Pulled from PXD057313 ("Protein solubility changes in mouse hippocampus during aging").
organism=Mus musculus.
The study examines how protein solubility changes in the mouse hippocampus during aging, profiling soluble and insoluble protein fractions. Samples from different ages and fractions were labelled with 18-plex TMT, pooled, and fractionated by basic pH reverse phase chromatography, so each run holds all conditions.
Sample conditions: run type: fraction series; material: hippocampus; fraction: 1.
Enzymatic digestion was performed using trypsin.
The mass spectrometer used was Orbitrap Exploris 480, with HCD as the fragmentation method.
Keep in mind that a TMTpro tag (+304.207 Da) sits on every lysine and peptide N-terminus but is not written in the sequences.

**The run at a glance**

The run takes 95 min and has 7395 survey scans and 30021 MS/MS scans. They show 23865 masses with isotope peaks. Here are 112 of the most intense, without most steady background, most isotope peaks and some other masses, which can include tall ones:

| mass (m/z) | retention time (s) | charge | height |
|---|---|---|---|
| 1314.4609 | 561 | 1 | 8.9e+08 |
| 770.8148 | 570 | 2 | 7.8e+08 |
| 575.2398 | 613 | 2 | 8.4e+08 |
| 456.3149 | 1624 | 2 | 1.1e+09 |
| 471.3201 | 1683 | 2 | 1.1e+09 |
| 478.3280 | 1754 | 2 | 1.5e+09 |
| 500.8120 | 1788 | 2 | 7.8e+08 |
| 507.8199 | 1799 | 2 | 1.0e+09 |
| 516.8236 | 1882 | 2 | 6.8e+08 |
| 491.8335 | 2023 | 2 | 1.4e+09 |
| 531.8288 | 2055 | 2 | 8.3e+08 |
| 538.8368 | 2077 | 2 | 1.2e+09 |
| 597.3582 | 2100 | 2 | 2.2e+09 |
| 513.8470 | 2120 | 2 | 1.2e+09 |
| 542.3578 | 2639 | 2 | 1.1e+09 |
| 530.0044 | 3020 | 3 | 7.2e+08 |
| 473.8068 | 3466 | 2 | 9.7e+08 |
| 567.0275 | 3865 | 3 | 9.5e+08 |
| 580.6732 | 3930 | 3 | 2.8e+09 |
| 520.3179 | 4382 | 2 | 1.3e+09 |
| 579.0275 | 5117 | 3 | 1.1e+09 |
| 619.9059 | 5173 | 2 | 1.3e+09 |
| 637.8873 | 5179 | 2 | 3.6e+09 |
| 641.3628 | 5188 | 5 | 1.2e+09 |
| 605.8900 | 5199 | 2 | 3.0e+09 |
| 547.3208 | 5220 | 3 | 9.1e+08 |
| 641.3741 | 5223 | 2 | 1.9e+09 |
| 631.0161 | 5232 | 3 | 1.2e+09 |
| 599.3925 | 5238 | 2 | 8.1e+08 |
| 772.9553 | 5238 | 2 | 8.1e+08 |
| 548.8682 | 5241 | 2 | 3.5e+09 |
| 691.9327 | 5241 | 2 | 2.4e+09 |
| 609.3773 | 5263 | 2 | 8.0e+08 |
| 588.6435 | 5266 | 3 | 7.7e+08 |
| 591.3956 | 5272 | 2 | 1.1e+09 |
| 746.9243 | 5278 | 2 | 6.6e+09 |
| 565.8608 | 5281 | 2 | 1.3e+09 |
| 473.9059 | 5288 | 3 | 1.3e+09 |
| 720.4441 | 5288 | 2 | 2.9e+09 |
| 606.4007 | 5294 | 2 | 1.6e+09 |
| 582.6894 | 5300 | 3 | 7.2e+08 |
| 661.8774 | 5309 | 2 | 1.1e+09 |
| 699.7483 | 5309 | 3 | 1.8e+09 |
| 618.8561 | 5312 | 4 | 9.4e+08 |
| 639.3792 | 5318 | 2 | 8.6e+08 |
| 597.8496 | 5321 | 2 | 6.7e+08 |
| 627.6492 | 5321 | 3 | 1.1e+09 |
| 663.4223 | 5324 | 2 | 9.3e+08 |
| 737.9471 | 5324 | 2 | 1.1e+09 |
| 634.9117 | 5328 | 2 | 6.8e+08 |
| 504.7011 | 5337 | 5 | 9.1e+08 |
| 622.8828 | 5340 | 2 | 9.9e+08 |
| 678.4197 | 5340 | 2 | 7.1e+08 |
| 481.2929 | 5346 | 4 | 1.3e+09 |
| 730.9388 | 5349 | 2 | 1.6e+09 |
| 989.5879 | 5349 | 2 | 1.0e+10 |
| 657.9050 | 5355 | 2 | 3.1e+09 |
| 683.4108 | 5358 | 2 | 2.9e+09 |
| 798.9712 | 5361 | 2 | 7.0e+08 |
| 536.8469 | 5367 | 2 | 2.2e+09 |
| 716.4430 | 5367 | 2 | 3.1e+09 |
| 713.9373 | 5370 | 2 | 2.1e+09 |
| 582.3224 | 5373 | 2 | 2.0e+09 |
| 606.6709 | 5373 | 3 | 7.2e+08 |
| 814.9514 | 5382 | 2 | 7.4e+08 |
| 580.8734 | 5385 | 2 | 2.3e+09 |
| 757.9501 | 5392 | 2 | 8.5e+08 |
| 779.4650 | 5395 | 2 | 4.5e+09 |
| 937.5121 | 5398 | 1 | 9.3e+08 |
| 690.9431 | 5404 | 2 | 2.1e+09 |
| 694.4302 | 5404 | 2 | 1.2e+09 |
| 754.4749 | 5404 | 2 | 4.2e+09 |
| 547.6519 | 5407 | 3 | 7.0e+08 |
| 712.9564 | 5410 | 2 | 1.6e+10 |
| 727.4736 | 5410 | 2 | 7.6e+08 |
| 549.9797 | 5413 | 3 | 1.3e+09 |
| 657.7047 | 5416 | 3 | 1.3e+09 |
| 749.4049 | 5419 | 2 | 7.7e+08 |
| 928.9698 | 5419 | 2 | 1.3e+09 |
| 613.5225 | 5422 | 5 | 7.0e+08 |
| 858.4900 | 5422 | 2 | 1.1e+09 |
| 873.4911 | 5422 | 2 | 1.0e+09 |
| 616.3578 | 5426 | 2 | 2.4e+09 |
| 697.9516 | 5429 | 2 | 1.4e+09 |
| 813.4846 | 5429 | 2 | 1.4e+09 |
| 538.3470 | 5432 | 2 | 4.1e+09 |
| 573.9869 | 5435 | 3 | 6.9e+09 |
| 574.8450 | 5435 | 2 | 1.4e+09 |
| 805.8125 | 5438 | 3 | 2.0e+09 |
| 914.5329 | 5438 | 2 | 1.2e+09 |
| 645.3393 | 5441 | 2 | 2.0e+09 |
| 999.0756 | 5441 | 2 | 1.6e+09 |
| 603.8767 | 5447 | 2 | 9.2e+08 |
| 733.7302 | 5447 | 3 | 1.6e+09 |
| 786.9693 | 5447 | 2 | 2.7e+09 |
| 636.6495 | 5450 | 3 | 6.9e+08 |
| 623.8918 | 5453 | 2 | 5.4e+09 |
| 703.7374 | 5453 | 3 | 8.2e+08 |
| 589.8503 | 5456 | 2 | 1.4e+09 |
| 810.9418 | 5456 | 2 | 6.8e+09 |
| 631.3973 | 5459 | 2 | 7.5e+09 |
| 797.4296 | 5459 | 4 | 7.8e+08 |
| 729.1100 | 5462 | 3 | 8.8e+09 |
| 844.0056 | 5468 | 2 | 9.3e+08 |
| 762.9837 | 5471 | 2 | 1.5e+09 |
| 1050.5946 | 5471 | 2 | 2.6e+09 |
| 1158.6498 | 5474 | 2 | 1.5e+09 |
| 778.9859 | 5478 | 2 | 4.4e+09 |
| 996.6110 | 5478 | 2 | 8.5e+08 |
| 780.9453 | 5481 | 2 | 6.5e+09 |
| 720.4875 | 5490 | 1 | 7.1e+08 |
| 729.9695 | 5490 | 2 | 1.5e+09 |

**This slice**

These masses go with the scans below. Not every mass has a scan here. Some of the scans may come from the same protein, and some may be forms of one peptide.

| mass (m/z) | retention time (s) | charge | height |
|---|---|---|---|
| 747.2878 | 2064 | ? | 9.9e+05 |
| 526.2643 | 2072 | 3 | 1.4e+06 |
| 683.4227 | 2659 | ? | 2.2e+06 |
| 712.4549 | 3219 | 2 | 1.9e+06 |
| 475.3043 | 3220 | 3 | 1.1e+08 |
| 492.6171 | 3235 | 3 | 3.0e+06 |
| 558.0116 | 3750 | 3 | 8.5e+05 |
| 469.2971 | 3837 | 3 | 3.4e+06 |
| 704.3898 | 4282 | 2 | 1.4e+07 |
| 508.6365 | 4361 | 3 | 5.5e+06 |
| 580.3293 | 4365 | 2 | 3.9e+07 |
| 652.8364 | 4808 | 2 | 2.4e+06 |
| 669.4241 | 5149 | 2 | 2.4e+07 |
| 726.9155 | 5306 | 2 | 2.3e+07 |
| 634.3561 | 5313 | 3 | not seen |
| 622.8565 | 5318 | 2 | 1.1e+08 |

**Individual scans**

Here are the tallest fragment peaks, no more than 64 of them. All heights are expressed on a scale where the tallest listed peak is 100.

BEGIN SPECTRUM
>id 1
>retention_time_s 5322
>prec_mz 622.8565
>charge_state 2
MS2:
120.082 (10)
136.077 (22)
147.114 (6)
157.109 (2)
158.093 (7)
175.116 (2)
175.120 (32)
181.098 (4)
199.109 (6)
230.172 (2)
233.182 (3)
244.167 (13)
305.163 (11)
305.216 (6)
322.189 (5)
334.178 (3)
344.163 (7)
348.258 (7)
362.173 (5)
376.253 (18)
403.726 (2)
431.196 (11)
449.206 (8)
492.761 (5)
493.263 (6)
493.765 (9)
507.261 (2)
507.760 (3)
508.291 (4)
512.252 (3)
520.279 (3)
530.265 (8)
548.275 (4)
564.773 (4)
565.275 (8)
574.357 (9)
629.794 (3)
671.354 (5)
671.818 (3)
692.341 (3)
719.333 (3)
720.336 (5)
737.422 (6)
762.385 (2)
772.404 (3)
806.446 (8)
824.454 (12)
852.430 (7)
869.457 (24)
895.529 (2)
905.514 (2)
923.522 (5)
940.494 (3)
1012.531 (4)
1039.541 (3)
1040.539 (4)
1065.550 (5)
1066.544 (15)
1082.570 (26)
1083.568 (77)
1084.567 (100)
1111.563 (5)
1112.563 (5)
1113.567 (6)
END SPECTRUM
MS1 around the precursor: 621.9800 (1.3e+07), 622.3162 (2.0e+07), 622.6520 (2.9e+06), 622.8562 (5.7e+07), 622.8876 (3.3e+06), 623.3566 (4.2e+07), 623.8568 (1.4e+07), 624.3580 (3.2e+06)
Annotation: y1 175.12, y7 869.46, Imm-Y 136.08, b1 376.25, b5 824.45, y2-NH3 305.16, Imm-F 120.08, b3 574.36, internal PTYS 449.21, b5-H2O 806.45, y1-NH3 158.09, a1 348.26, y7-NH3 852.43, internal PTY-H2O 344.16, b4 737.42, intact tag 305.22, internal PTY 362.17, y2 322.19, y5 671.35, b6 923.52, internal PTYSV 548.28, y4 508.29, y6 772.40, internal SVF 334.18, a6 895.53, y1-H2O 157.11, b6-H2O 905.51
First choice: APTYSVFR - confident

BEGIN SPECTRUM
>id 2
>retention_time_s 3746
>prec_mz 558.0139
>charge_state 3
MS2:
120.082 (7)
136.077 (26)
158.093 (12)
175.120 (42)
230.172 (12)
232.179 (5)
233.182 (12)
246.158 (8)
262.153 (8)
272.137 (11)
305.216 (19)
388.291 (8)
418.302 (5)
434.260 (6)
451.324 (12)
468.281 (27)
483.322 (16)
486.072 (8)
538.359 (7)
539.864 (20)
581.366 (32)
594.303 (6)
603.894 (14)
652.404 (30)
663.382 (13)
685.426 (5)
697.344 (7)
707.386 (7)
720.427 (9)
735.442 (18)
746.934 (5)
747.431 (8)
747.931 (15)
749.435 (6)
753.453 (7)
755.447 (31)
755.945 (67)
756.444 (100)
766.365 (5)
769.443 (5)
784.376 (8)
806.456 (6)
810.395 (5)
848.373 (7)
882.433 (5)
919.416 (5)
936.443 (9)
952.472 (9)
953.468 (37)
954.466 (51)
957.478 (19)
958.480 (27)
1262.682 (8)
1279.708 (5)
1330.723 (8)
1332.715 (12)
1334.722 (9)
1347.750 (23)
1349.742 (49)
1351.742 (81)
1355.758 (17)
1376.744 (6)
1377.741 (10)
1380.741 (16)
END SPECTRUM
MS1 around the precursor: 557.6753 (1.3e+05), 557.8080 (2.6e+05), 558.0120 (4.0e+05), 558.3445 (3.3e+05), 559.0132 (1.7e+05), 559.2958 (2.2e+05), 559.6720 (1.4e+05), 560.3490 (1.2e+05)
Annotation: y1 175.12, Imm-Y 136.08, b4 2+ 539.86, intact tag 305.22, b3 2+ 483.32, b5 2+ 603.89, y1-NH3 158.09, y5 707.39, b1 434.26, y4 594.30, y6 806.46, b6 2+ 685.43
First choice: EKVIQYQR - probable

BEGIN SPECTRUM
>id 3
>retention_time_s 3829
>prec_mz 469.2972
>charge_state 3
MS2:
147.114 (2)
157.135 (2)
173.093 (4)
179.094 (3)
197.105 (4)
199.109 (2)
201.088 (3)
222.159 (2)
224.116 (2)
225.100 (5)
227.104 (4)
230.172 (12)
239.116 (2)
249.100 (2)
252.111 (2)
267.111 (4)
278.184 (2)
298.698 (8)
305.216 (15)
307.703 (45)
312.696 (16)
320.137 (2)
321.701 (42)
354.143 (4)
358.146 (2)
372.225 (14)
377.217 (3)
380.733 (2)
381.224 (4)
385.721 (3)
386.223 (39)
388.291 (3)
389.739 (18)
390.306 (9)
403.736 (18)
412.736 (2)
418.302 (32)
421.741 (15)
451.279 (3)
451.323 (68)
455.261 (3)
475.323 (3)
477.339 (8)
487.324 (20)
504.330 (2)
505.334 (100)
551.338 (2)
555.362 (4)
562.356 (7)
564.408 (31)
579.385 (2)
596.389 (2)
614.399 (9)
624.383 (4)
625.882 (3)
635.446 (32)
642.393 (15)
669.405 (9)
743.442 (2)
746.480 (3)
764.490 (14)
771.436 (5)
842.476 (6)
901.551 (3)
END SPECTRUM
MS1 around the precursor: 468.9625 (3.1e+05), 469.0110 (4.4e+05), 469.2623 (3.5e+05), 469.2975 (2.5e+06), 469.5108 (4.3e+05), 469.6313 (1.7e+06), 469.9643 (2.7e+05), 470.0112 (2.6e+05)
Annotation: b2 505.33, y1 451.32, b3 2+ 321.70, b4 2+ 386.22, b1 418.30, y3 635.45, y2 564.41, b2-H2O 487.32, b3-H2O 2+ 312.70, intact tag 305.22, b5 2+ 421.74, b3 642.39, y4 764.49, a1 390.31, a3 614.40, a2 477.34, b5 842.48, b4 771.44, internal SH 225.10, internal SH-CO 197.11, b3-H2O 624.38, internal SHE 354.14, internal HE 267.11, internal EA-CO 173.09, b4-H2O 2+ 377.22, internal EA 201.09, y4-H2O 746.48, y5 2+ 451.28, y5 901.55, internal HE-H2O 249.10, internal HE-CO 239.12, b5-H2O 2+ 412.74, a4 743.44
First choice: LSHEALK - confident

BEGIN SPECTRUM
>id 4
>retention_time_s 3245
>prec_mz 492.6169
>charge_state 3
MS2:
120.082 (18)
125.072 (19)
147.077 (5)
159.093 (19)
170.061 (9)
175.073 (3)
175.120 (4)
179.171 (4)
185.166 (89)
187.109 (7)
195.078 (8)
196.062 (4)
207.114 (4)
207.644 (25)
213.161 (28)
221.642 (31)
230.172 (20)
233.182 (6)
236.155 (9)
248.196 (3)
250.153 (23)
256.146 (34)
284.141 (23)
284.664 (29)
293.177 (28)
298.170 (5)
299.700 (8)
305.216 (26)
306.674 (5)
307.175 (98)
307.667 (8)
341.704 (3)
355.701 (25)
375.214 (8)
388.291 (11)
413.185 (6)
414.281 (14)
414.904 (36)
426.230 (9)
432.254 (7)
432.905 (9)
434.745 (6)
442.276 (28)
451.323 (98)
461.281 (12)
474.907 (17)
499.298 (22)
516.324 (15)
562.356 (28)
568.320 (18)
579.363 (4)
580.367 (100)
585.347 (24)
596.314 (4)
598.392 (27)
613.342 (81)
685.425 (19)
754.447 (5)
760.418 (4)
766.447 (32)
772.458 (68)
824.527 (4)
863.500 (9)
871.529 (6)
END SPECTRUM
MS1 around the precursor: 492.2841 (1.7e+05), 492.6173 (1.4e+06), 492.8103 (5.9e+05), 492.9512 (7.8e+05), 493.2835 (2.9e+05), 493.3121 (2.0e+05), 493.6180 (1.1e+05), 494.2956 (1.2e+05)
Annotation: y2 580.37, y1 451.32, b3 2+ 307.18, b3 613.34, internal PW-CO 256.15, y3 766.45, b1 2+ 221.64, y2-H2O 562.36, b1 442.28, intact tag 305.22, b4 2+ 355.70, a3 585.35, b2 2+ 250.15, internal PW 284.14, b2 499.30, Imm-W 159.09, a1 414.28, y4 863.50, y3-NH3 2+ 375.21, y4 2+ 432.25, internal PWE 413.19, b3-H2O 2+ 298.17, b3-NH3 596.31
First choice: HGNPWEK - confident

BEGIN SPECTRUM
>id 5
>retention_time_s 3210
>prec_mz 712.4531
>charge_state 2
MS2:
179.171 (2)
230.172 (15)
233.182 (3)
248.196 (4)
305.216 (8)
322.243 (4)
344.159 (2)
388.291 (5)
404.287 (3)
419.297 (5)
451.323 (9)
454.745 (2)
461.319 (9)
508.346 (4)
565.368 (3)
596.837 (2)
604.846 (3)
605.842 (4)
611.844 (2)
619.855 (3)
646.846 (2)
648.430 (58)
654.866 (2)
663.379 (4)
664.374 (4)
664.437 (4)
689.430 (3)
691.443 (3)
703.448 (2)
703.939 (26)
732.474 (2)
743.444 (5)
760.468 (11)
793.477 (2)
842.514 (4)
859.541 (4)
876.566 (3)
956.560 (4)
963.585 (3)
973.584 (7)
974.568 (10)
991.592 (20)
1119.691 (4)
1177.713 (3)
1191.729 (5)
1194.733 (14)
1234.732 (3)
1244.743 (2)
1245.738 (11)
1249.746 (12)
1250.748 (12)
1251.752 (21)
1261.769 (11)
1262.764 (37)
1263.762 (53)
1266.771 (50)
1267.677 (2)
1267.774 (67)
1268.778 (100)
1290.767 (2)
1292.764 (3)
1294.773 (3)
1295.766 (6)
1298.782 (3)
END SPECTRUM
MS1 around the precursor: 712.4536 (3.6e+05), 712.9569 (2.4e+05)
Annotation: prec-NH3 2+ 703.94, b4 760.47, b1 461.32, y1 451.32, intact tag 305.22, b6 973.58, b4-NH3 743.44, b6-NH3 956.56, b5-NH3 842.51, y3 664.44, b5 859.54, y2 565.37, y6 963.59, prec-H2O 2+ 703.45, y4 793.48, a4 732.47
First choice: RGLEVNK - probable

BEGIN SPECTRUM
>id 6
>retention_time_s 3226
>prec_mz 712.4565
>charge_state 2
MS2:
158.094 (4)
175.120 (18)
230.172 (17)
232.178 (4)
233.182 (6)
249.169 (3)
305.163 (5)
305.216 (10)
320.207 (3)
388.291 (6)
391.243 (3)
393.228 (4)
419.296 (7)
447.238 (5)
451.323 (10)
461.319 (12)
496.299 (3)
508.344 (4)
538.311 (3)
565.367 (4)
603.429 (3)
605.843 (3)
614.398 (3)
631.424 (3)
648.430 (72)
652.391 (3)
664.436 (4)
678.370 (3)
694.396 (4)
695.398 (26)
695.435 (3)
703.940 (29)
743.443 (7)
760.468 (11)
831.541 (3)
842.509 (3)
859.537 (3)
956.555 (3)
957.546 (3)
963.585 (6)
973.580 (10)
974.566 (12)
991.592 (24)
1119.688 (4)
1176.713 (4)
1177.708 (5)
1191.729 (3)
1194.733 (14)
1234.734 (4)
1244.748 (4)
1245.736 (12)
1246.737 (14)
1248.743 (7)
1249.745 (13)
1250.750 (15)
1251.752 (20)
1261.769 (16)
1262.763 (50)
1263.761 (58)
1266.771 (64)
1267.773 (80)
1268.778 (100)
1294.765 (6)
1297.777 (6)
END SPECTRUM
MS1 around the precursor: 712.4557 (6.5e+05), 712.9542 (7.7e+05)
The same precursor as scan 5 and at about the same time. Shared peaks include that scan's b1, b4, b5, b6, y1, y2, y3 and y6.
Annotation: prec-NH3 2+ 703.94, b1 461.32, b4 760.47, y1 451.32, intact tag 305.22, b6 973.58, b4-NH3 743.44, y6 963.59, y3 664.44, y2 565.37, a5 831.54, b6-NH3 956.56, b5 859.54, b5-NH3 842.51, a3 603.43, b3-NH3 614.40, b3 631.42
First choice: RGLEVNK - probable

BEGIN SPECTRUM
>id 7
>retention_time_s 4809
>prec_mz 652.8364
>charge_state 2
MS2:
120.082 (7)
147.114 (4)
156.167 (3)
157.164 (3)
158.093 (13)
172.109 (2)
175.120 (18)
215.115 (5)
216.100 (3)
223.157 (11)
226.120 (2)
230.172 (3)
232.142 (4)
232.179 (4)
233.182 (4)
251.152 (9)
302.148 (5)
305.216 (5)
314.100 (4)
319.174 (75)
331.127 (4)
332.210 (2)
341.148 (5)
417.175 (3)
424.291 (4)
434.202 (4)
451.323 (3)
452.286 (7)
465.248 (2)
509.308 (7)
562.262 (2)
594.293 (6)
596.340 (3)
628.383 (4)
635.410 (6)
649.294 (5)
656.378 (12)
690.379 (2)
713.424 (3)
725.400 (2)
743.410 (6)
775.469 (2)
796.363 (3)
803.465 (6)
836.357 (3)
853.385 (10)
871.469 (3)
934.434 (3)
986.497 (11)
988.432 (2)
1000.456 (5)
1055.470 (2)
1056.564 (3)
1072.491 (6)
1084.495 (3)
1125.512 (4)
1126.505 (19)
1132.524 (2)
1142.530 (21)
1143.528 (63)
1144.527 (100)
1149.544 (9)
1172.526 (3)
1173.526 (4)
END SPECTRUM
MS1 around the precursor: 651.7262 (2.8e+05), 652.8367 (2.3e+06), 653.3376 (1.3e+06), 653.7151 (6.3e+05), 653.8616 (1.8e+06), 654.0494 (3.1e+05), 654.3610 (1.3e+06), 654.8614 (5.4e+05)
Annotation: y3 319.17, y1 175.12, y1-NH3 158.09, b3 656.38, b6 986.50, y8 853.39, b1 452.29, Imm-F 120.08, b2 509.31, b4 743.41, y2-NH3 215.12, y6 649.29, y3-NH3 302.15, intact tag 305.22, y2 232.14, a1 424.29, y4 434.20, a3 628.38, internal SQD 331.13, b5 871.47, y8-NH3 836.36, y7 796.36, y4-NH3 417.18, y5 562.26, b4-H2O 725.40
First choice: FGFSQDSGR - confident

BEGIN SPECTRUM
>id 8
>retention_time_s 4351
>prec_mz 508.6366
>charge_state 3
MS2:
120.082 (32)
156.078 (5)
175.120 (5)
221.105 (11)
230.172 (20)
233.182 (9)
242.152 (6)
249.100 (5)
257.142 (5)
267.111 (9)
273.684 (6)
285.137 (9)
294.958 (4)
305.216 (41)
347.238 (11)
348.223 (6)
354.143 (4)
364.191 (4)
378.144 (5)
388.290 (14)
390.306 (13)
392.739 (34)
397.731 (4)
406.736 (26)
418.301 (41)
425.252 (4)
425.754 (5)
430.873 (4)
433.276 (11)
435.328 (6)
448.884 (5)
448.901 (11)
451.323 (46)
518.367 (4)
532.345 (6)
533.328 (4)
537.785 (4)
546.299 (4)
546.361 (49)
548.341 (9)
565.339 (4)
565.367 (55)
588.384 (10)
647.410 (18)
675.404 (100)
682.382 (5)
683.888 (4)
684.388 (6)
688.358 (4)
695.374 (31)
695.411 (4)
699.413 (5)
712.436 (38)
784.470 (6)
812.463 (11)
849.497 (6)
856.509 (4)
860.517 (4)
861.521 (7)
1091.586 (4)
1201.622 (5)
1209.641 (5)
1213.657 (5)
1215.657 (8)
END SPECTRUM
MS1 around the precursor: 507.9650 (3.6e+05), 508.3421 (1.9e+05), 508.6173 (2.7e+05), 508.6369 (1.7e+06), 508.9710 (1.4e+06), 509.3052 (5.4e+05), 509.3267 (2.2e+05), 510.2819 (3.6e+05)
Annotation: b3 675.40, y2 565.37, b2 546.36, y1 451.32, intact tag 305.22, b1 418.30, y3 712.44, Imm-F 120.08, b4 2+ 406.74, a3 647.41, a1 390.31, b4 812.46, internal EH 267.11, internal HF 285.14, y2-NH3 548.34, y4 849.50, a4 784.47, internal HF-CO 257.14, internal EH-H2O 249.10, y4 2+ 425.25, y3-NH3 695.41, b4-H2O 2+ 397.73, a2 518.37
First choice: IQEHFNK - confident

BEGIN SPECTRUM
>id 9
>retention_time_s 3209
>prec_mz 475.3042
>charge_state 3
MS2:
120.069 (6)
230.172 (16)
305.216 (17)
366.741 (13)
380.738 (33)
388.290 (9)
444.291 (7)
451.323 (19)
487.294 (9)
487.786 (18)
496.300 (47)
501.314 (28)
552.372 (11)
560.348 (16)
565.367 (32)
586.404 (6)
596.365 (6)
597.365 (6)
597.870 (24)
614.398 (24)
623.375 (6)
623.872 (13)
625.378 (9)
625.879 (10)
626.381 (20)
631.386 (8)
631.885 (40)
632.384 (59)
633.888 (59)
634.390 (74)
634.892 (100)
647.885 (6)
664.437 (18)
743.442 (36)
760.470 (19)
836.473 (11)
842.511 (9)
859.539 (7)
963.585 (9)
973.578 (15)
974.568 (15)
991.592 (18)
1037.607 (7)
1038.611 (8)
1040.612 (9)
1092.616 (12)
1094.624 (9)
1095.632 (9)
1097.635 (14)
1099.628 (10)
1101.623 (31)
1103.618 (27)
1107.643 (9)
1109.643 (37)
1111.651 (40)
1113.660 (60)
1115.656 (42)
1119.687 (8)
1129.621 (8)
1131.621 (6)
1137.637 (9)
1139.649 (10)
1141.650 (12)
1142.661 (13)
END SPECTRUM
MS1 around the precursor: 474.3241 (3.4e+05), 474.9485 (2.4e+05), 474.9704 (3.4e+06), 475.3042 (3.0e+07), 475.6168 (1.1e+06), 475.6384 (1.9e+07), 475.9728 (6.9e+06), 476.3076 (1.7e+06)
Same neutral mass as scan 5, at another charge and at about the same time. Recurring here: that scan's b4, b5, b6, y1, y2, y3 and y6.
Annotation: b4-NH3 743.44, b4 2+ 380.74, y2 565.37, b2-NH3 501.31, b3-NH3 614.40, y1 451.32, b4 760.47, y3 664.44, intact tag 305.22, b6 973.58, b5-NH3 842.51, b6 2+ 487.29, y6 963.59, b5 859.54
First choice: RGLEVNK - probable

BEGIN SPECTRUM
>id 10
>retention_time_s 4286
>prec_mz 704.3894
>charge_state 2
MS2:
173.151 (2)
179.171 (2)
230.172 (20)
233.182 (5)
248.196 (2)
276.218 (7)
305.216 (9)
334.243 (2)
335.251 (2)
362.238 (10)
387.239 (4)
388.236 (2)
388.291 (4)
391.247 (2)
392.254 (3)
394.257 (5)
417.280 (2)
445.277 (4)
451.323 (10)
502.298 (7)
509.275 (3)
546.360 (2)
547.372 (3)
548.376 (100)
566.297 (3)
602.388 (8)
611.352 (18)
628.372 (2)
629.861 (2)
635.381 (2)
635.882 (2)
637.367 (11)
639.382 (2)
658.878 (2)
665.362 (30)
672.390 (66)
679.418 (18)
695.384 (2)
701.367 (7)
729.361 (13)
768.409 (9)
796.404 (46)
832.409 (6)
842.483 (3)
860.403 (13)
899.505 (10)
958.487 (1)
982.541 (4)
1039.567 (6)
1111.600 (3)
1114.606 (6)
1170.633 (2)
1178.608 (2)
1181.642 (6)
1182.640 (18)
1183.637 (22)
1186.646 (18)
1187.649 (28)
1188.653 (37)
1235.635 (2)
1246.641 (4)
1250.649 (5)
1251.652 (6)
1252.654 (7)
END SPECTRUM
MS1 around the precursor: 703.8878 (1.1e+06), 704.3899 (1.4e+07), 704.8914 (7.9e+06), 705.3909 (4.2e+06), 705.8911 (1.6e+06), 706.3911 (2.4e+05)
Annotation: y2 548.38, prec-CH4SO 2+ 672.39, b5-CH4SO 796.40, b4-CH4SO 665.36, y3 679.42, b4 729.36, b5 860.40, y5 899.51, y1 451.32, b1 362.24, intact tag 305.22, b3-CH4SO 502.30, a4 701.37, a5 832.41, y6-CH4SO 982.54, b2-CH4SO 445.28, y4 842.48, b2 509.28, b3 566.30, a1 334.24, prec-H2O 2+ 695.38
First choice: GM(ox)GYMPK - confident

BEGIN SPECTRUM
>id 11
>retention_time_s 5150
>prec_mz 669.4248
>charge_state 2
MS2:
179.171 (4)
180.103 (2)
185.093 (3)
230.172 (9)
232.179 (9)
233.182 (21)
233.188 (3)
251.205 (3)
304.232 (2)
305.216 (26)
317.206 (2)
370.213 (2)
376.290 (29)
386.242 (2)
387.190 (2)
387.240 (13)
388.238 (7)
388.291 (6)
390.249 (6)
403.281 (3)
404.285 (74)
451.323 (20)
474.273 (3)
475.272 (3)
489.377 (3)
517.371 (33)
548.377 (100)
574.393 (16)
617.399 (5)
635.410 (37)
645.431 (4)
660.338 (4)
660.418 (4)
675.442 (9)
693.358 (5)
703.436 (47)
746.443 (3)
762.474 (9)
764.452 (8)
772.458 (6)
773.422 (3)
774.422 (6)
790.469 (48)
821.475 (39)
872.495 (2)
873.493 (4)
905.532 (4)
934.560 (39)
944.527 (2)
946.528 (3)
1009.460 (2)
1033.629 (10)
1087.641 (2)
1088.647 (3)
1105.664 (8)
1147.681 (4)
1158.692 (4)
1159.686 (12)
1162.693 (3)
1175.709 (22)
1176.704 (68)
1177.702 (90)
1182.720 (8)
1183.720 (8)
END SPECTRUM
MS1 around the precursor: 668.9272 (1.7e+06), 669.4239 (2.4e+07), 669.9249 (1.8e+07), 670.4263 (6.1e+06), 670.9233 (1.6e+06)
Annotation: y2 548.38, b1 404.29, b5 790.47, b4 703.44, y6 934.56, y5 821.48, y3 635.41, b2 517.37, a1 376.29, intact tag 305.22, y1 451.32, b3 574.39, a5 762.47, a4 675.44, y4 764.45, b5-H2O 772.46, y3-H2O 617.40, prec-H2O 2+ 660.42, y4-H2O 746.44, internal SP 185.09, a2 489.38, internal LGES 387.19
First choice: VLGESPK - confident

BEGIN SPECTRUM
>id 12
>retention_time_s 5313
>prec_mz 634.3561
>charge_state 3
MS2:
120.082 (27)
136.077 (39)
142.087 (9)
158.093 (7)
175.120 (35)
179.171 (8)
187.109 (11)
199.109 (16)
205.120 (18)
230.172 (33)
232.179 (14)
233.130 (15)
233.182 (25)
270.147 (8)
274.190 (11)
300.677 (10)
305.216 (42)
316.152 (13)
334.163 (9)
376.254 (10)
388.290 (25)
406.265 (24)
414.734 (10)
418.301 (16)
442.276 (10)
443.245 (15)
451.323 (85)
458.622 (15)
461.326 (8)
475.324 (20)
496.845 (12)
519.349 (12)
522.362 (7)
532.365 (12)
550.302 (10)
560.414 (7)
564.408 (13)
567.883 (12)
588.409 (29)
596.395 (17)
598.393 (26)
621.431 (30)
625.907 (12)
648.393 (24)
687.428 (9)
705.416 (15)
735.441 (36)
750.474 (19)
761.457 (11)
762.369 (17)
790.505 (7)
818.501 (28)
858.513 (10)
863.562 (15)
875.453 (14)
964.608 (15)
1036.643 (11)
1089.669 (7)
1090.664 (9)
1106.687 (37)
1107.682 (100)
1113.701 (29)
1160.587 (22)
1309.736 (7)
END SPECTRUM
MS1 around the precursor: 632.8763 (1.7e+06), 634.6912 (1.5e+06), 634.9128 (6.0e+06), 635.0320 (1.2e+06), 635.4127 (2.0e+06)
Annotation: y1 451.32, intact tag 305.22, Imm-Y 136.08, Imm-F 120.08, y2 598.39, b6 2+ 443.25, y3 761.46, b1 442.28, b3 2+ 300.68, b5 2+ 414.73, y4 858.51
First choice: HASLDGASPYFK - confident

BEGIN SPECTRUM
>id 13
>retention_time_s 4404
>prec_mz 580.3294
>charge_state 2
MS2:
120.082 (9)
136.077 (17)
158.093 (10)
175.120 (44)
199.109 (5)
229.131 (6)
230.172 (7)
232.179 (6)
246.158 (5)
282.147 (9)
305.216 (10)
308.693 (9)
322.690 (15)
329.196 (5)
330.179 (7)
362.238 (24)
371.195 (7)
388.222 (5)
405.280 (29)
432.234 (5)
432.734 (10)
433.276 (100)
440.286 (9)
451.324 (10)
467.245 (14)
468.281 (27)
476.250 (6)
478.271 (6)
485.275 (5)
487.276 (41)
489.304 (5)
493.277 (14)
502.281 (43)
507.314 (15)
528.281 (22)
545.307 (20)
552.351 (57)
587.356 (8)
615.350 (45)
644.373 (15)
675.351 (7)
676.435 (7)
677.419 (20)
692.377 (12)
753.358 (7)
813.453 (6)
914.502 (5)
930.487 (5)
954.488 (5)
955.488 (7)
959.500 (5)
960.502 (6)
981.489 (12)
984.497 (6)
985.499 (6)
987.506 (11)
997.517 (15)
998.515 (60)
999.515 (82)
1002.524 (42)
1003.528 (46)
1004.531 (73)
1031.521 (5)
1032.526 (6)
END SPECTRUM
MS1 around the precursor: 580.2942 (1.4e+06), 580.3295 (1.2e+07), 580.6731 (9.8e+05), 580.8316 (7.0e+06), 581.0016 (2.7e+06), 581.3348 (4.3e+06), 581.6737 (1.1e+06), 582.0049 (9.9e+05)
Annotation: b2 615.35, y1 175.12, b1 468.28, y5-NH3 528.28, y5 545.31, Imm-Y 136.08, y6 692.38, y1-NH3 158.09, intact tag 305.22, Imm-F 120.08, a1 440.29, a2 587.36, y3-NH3 330.18, y6-NH3 675.35, internal PTTA 371.20, y2-NH3 229.13, b4 813.45, y3-H2O 329.20, y2 246.16, b5 914.50
First choice: YFPTTAR - confident

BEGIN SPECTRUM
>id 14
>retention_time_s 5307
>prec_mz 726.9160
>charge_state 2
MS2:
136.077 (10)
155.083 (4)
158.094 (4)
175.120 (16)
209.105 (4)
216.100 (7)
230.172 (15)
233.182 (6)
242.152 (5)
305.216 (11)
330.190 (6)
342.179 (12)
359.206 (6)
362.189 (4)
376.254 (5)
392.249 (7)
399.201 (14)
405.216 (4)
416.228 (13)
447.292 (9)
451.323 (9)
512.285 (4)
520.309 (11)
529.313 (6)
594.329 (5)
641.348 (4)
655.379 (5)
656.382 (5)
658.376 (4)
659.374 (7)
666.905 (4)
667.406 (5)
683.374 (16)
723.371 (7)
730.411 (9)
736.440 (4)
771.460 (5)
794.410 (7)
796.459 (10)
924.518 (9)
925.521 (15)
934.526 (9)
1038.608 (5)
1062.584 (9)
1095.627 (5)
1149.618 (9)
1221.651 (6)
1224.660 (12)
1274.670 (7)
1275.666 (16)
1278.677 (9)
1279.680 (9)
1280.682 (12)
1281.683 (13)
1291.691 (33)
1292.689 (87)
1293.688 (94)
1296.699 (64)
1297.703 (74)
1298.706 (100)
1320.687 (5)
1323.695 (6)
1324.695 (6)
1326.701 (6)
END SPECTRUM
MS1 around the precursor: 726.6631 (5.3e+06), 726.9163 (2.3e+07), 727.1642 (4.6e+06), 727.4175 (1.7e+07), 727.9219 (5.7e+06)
Annotation: b3 683.37, y1 175.12, y4-NH3 399.20, y4 416.23, y3-NH3 342.18, intact tag 305.22, b2 520.31, Imm-Y 136.08, b4 796.46, b5 924.52, b1 392.25, y5 529.31, y3 359.21, a3 655.38, y5-NH3 512.29, y1-NH3 158.09
First choice: SQYLQLGPSR - confident

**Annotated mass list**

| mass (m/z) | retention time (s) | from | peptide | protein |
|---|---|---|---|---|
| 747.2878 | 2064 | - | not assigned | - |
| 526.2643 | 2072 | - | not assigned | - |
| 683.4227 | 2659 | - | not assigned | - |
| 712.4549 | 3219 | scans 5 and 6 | RGLEVNK | Coro1a |
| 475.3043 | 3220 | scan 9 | RGLEVNK | Coro1a |
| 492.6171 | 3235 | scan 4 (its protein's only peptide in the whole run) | HGNPWEK | Pygl (rests on one peptide) |
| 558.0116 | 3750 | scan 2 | EKVIQYQR | Lzts1 |
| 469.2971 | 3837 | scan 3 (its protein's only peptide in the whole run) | LSHEALK | Cpt1a (rests on one peptide) |
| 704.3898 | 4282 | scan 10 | GM(ox)GYMPK | Coro1a (or a close relative) |
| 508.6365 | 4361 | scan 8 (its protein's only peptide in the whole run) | IQEHFNK | Ddx19a (rests on one peptide) |
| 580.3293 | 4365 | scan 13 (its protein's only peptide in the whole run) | YFPTTAR | Slc4a4 (rests on one peptide) |
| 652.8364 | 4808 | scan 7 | FGFSQDSGR | Lzts1 |
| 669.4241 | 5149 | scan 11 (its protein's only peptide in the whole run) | VLGESPK | Agrn (rests on one peptide) |
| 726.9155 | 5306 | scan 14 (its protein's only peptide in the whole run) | SQYLQLGPSR | Crtc1 (rests on one peptide) |
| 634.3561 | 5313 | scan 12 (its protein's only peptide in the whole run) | HASLDGASPYFK | Cbarp (rests on one peptide) |
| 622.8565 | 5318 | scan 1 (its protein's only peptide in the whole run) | APTYSVFR | Dlgap3 (rests on one peptide) |

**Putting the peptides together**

- Scans 2 and 7: 2 peptides of Leucine zipper putative tumor suppressor 1 (Lzts1, P60853). These scans cover residues 44-52 and 540-547 of its 599 residues.
- Scans 5, 6, 9 and 10: 2 peptides of Coronin-1A (Coro1a, O89053). These scans cover residues 318-331 of its 461 residues. 1 of the peptides could also come from a close relative.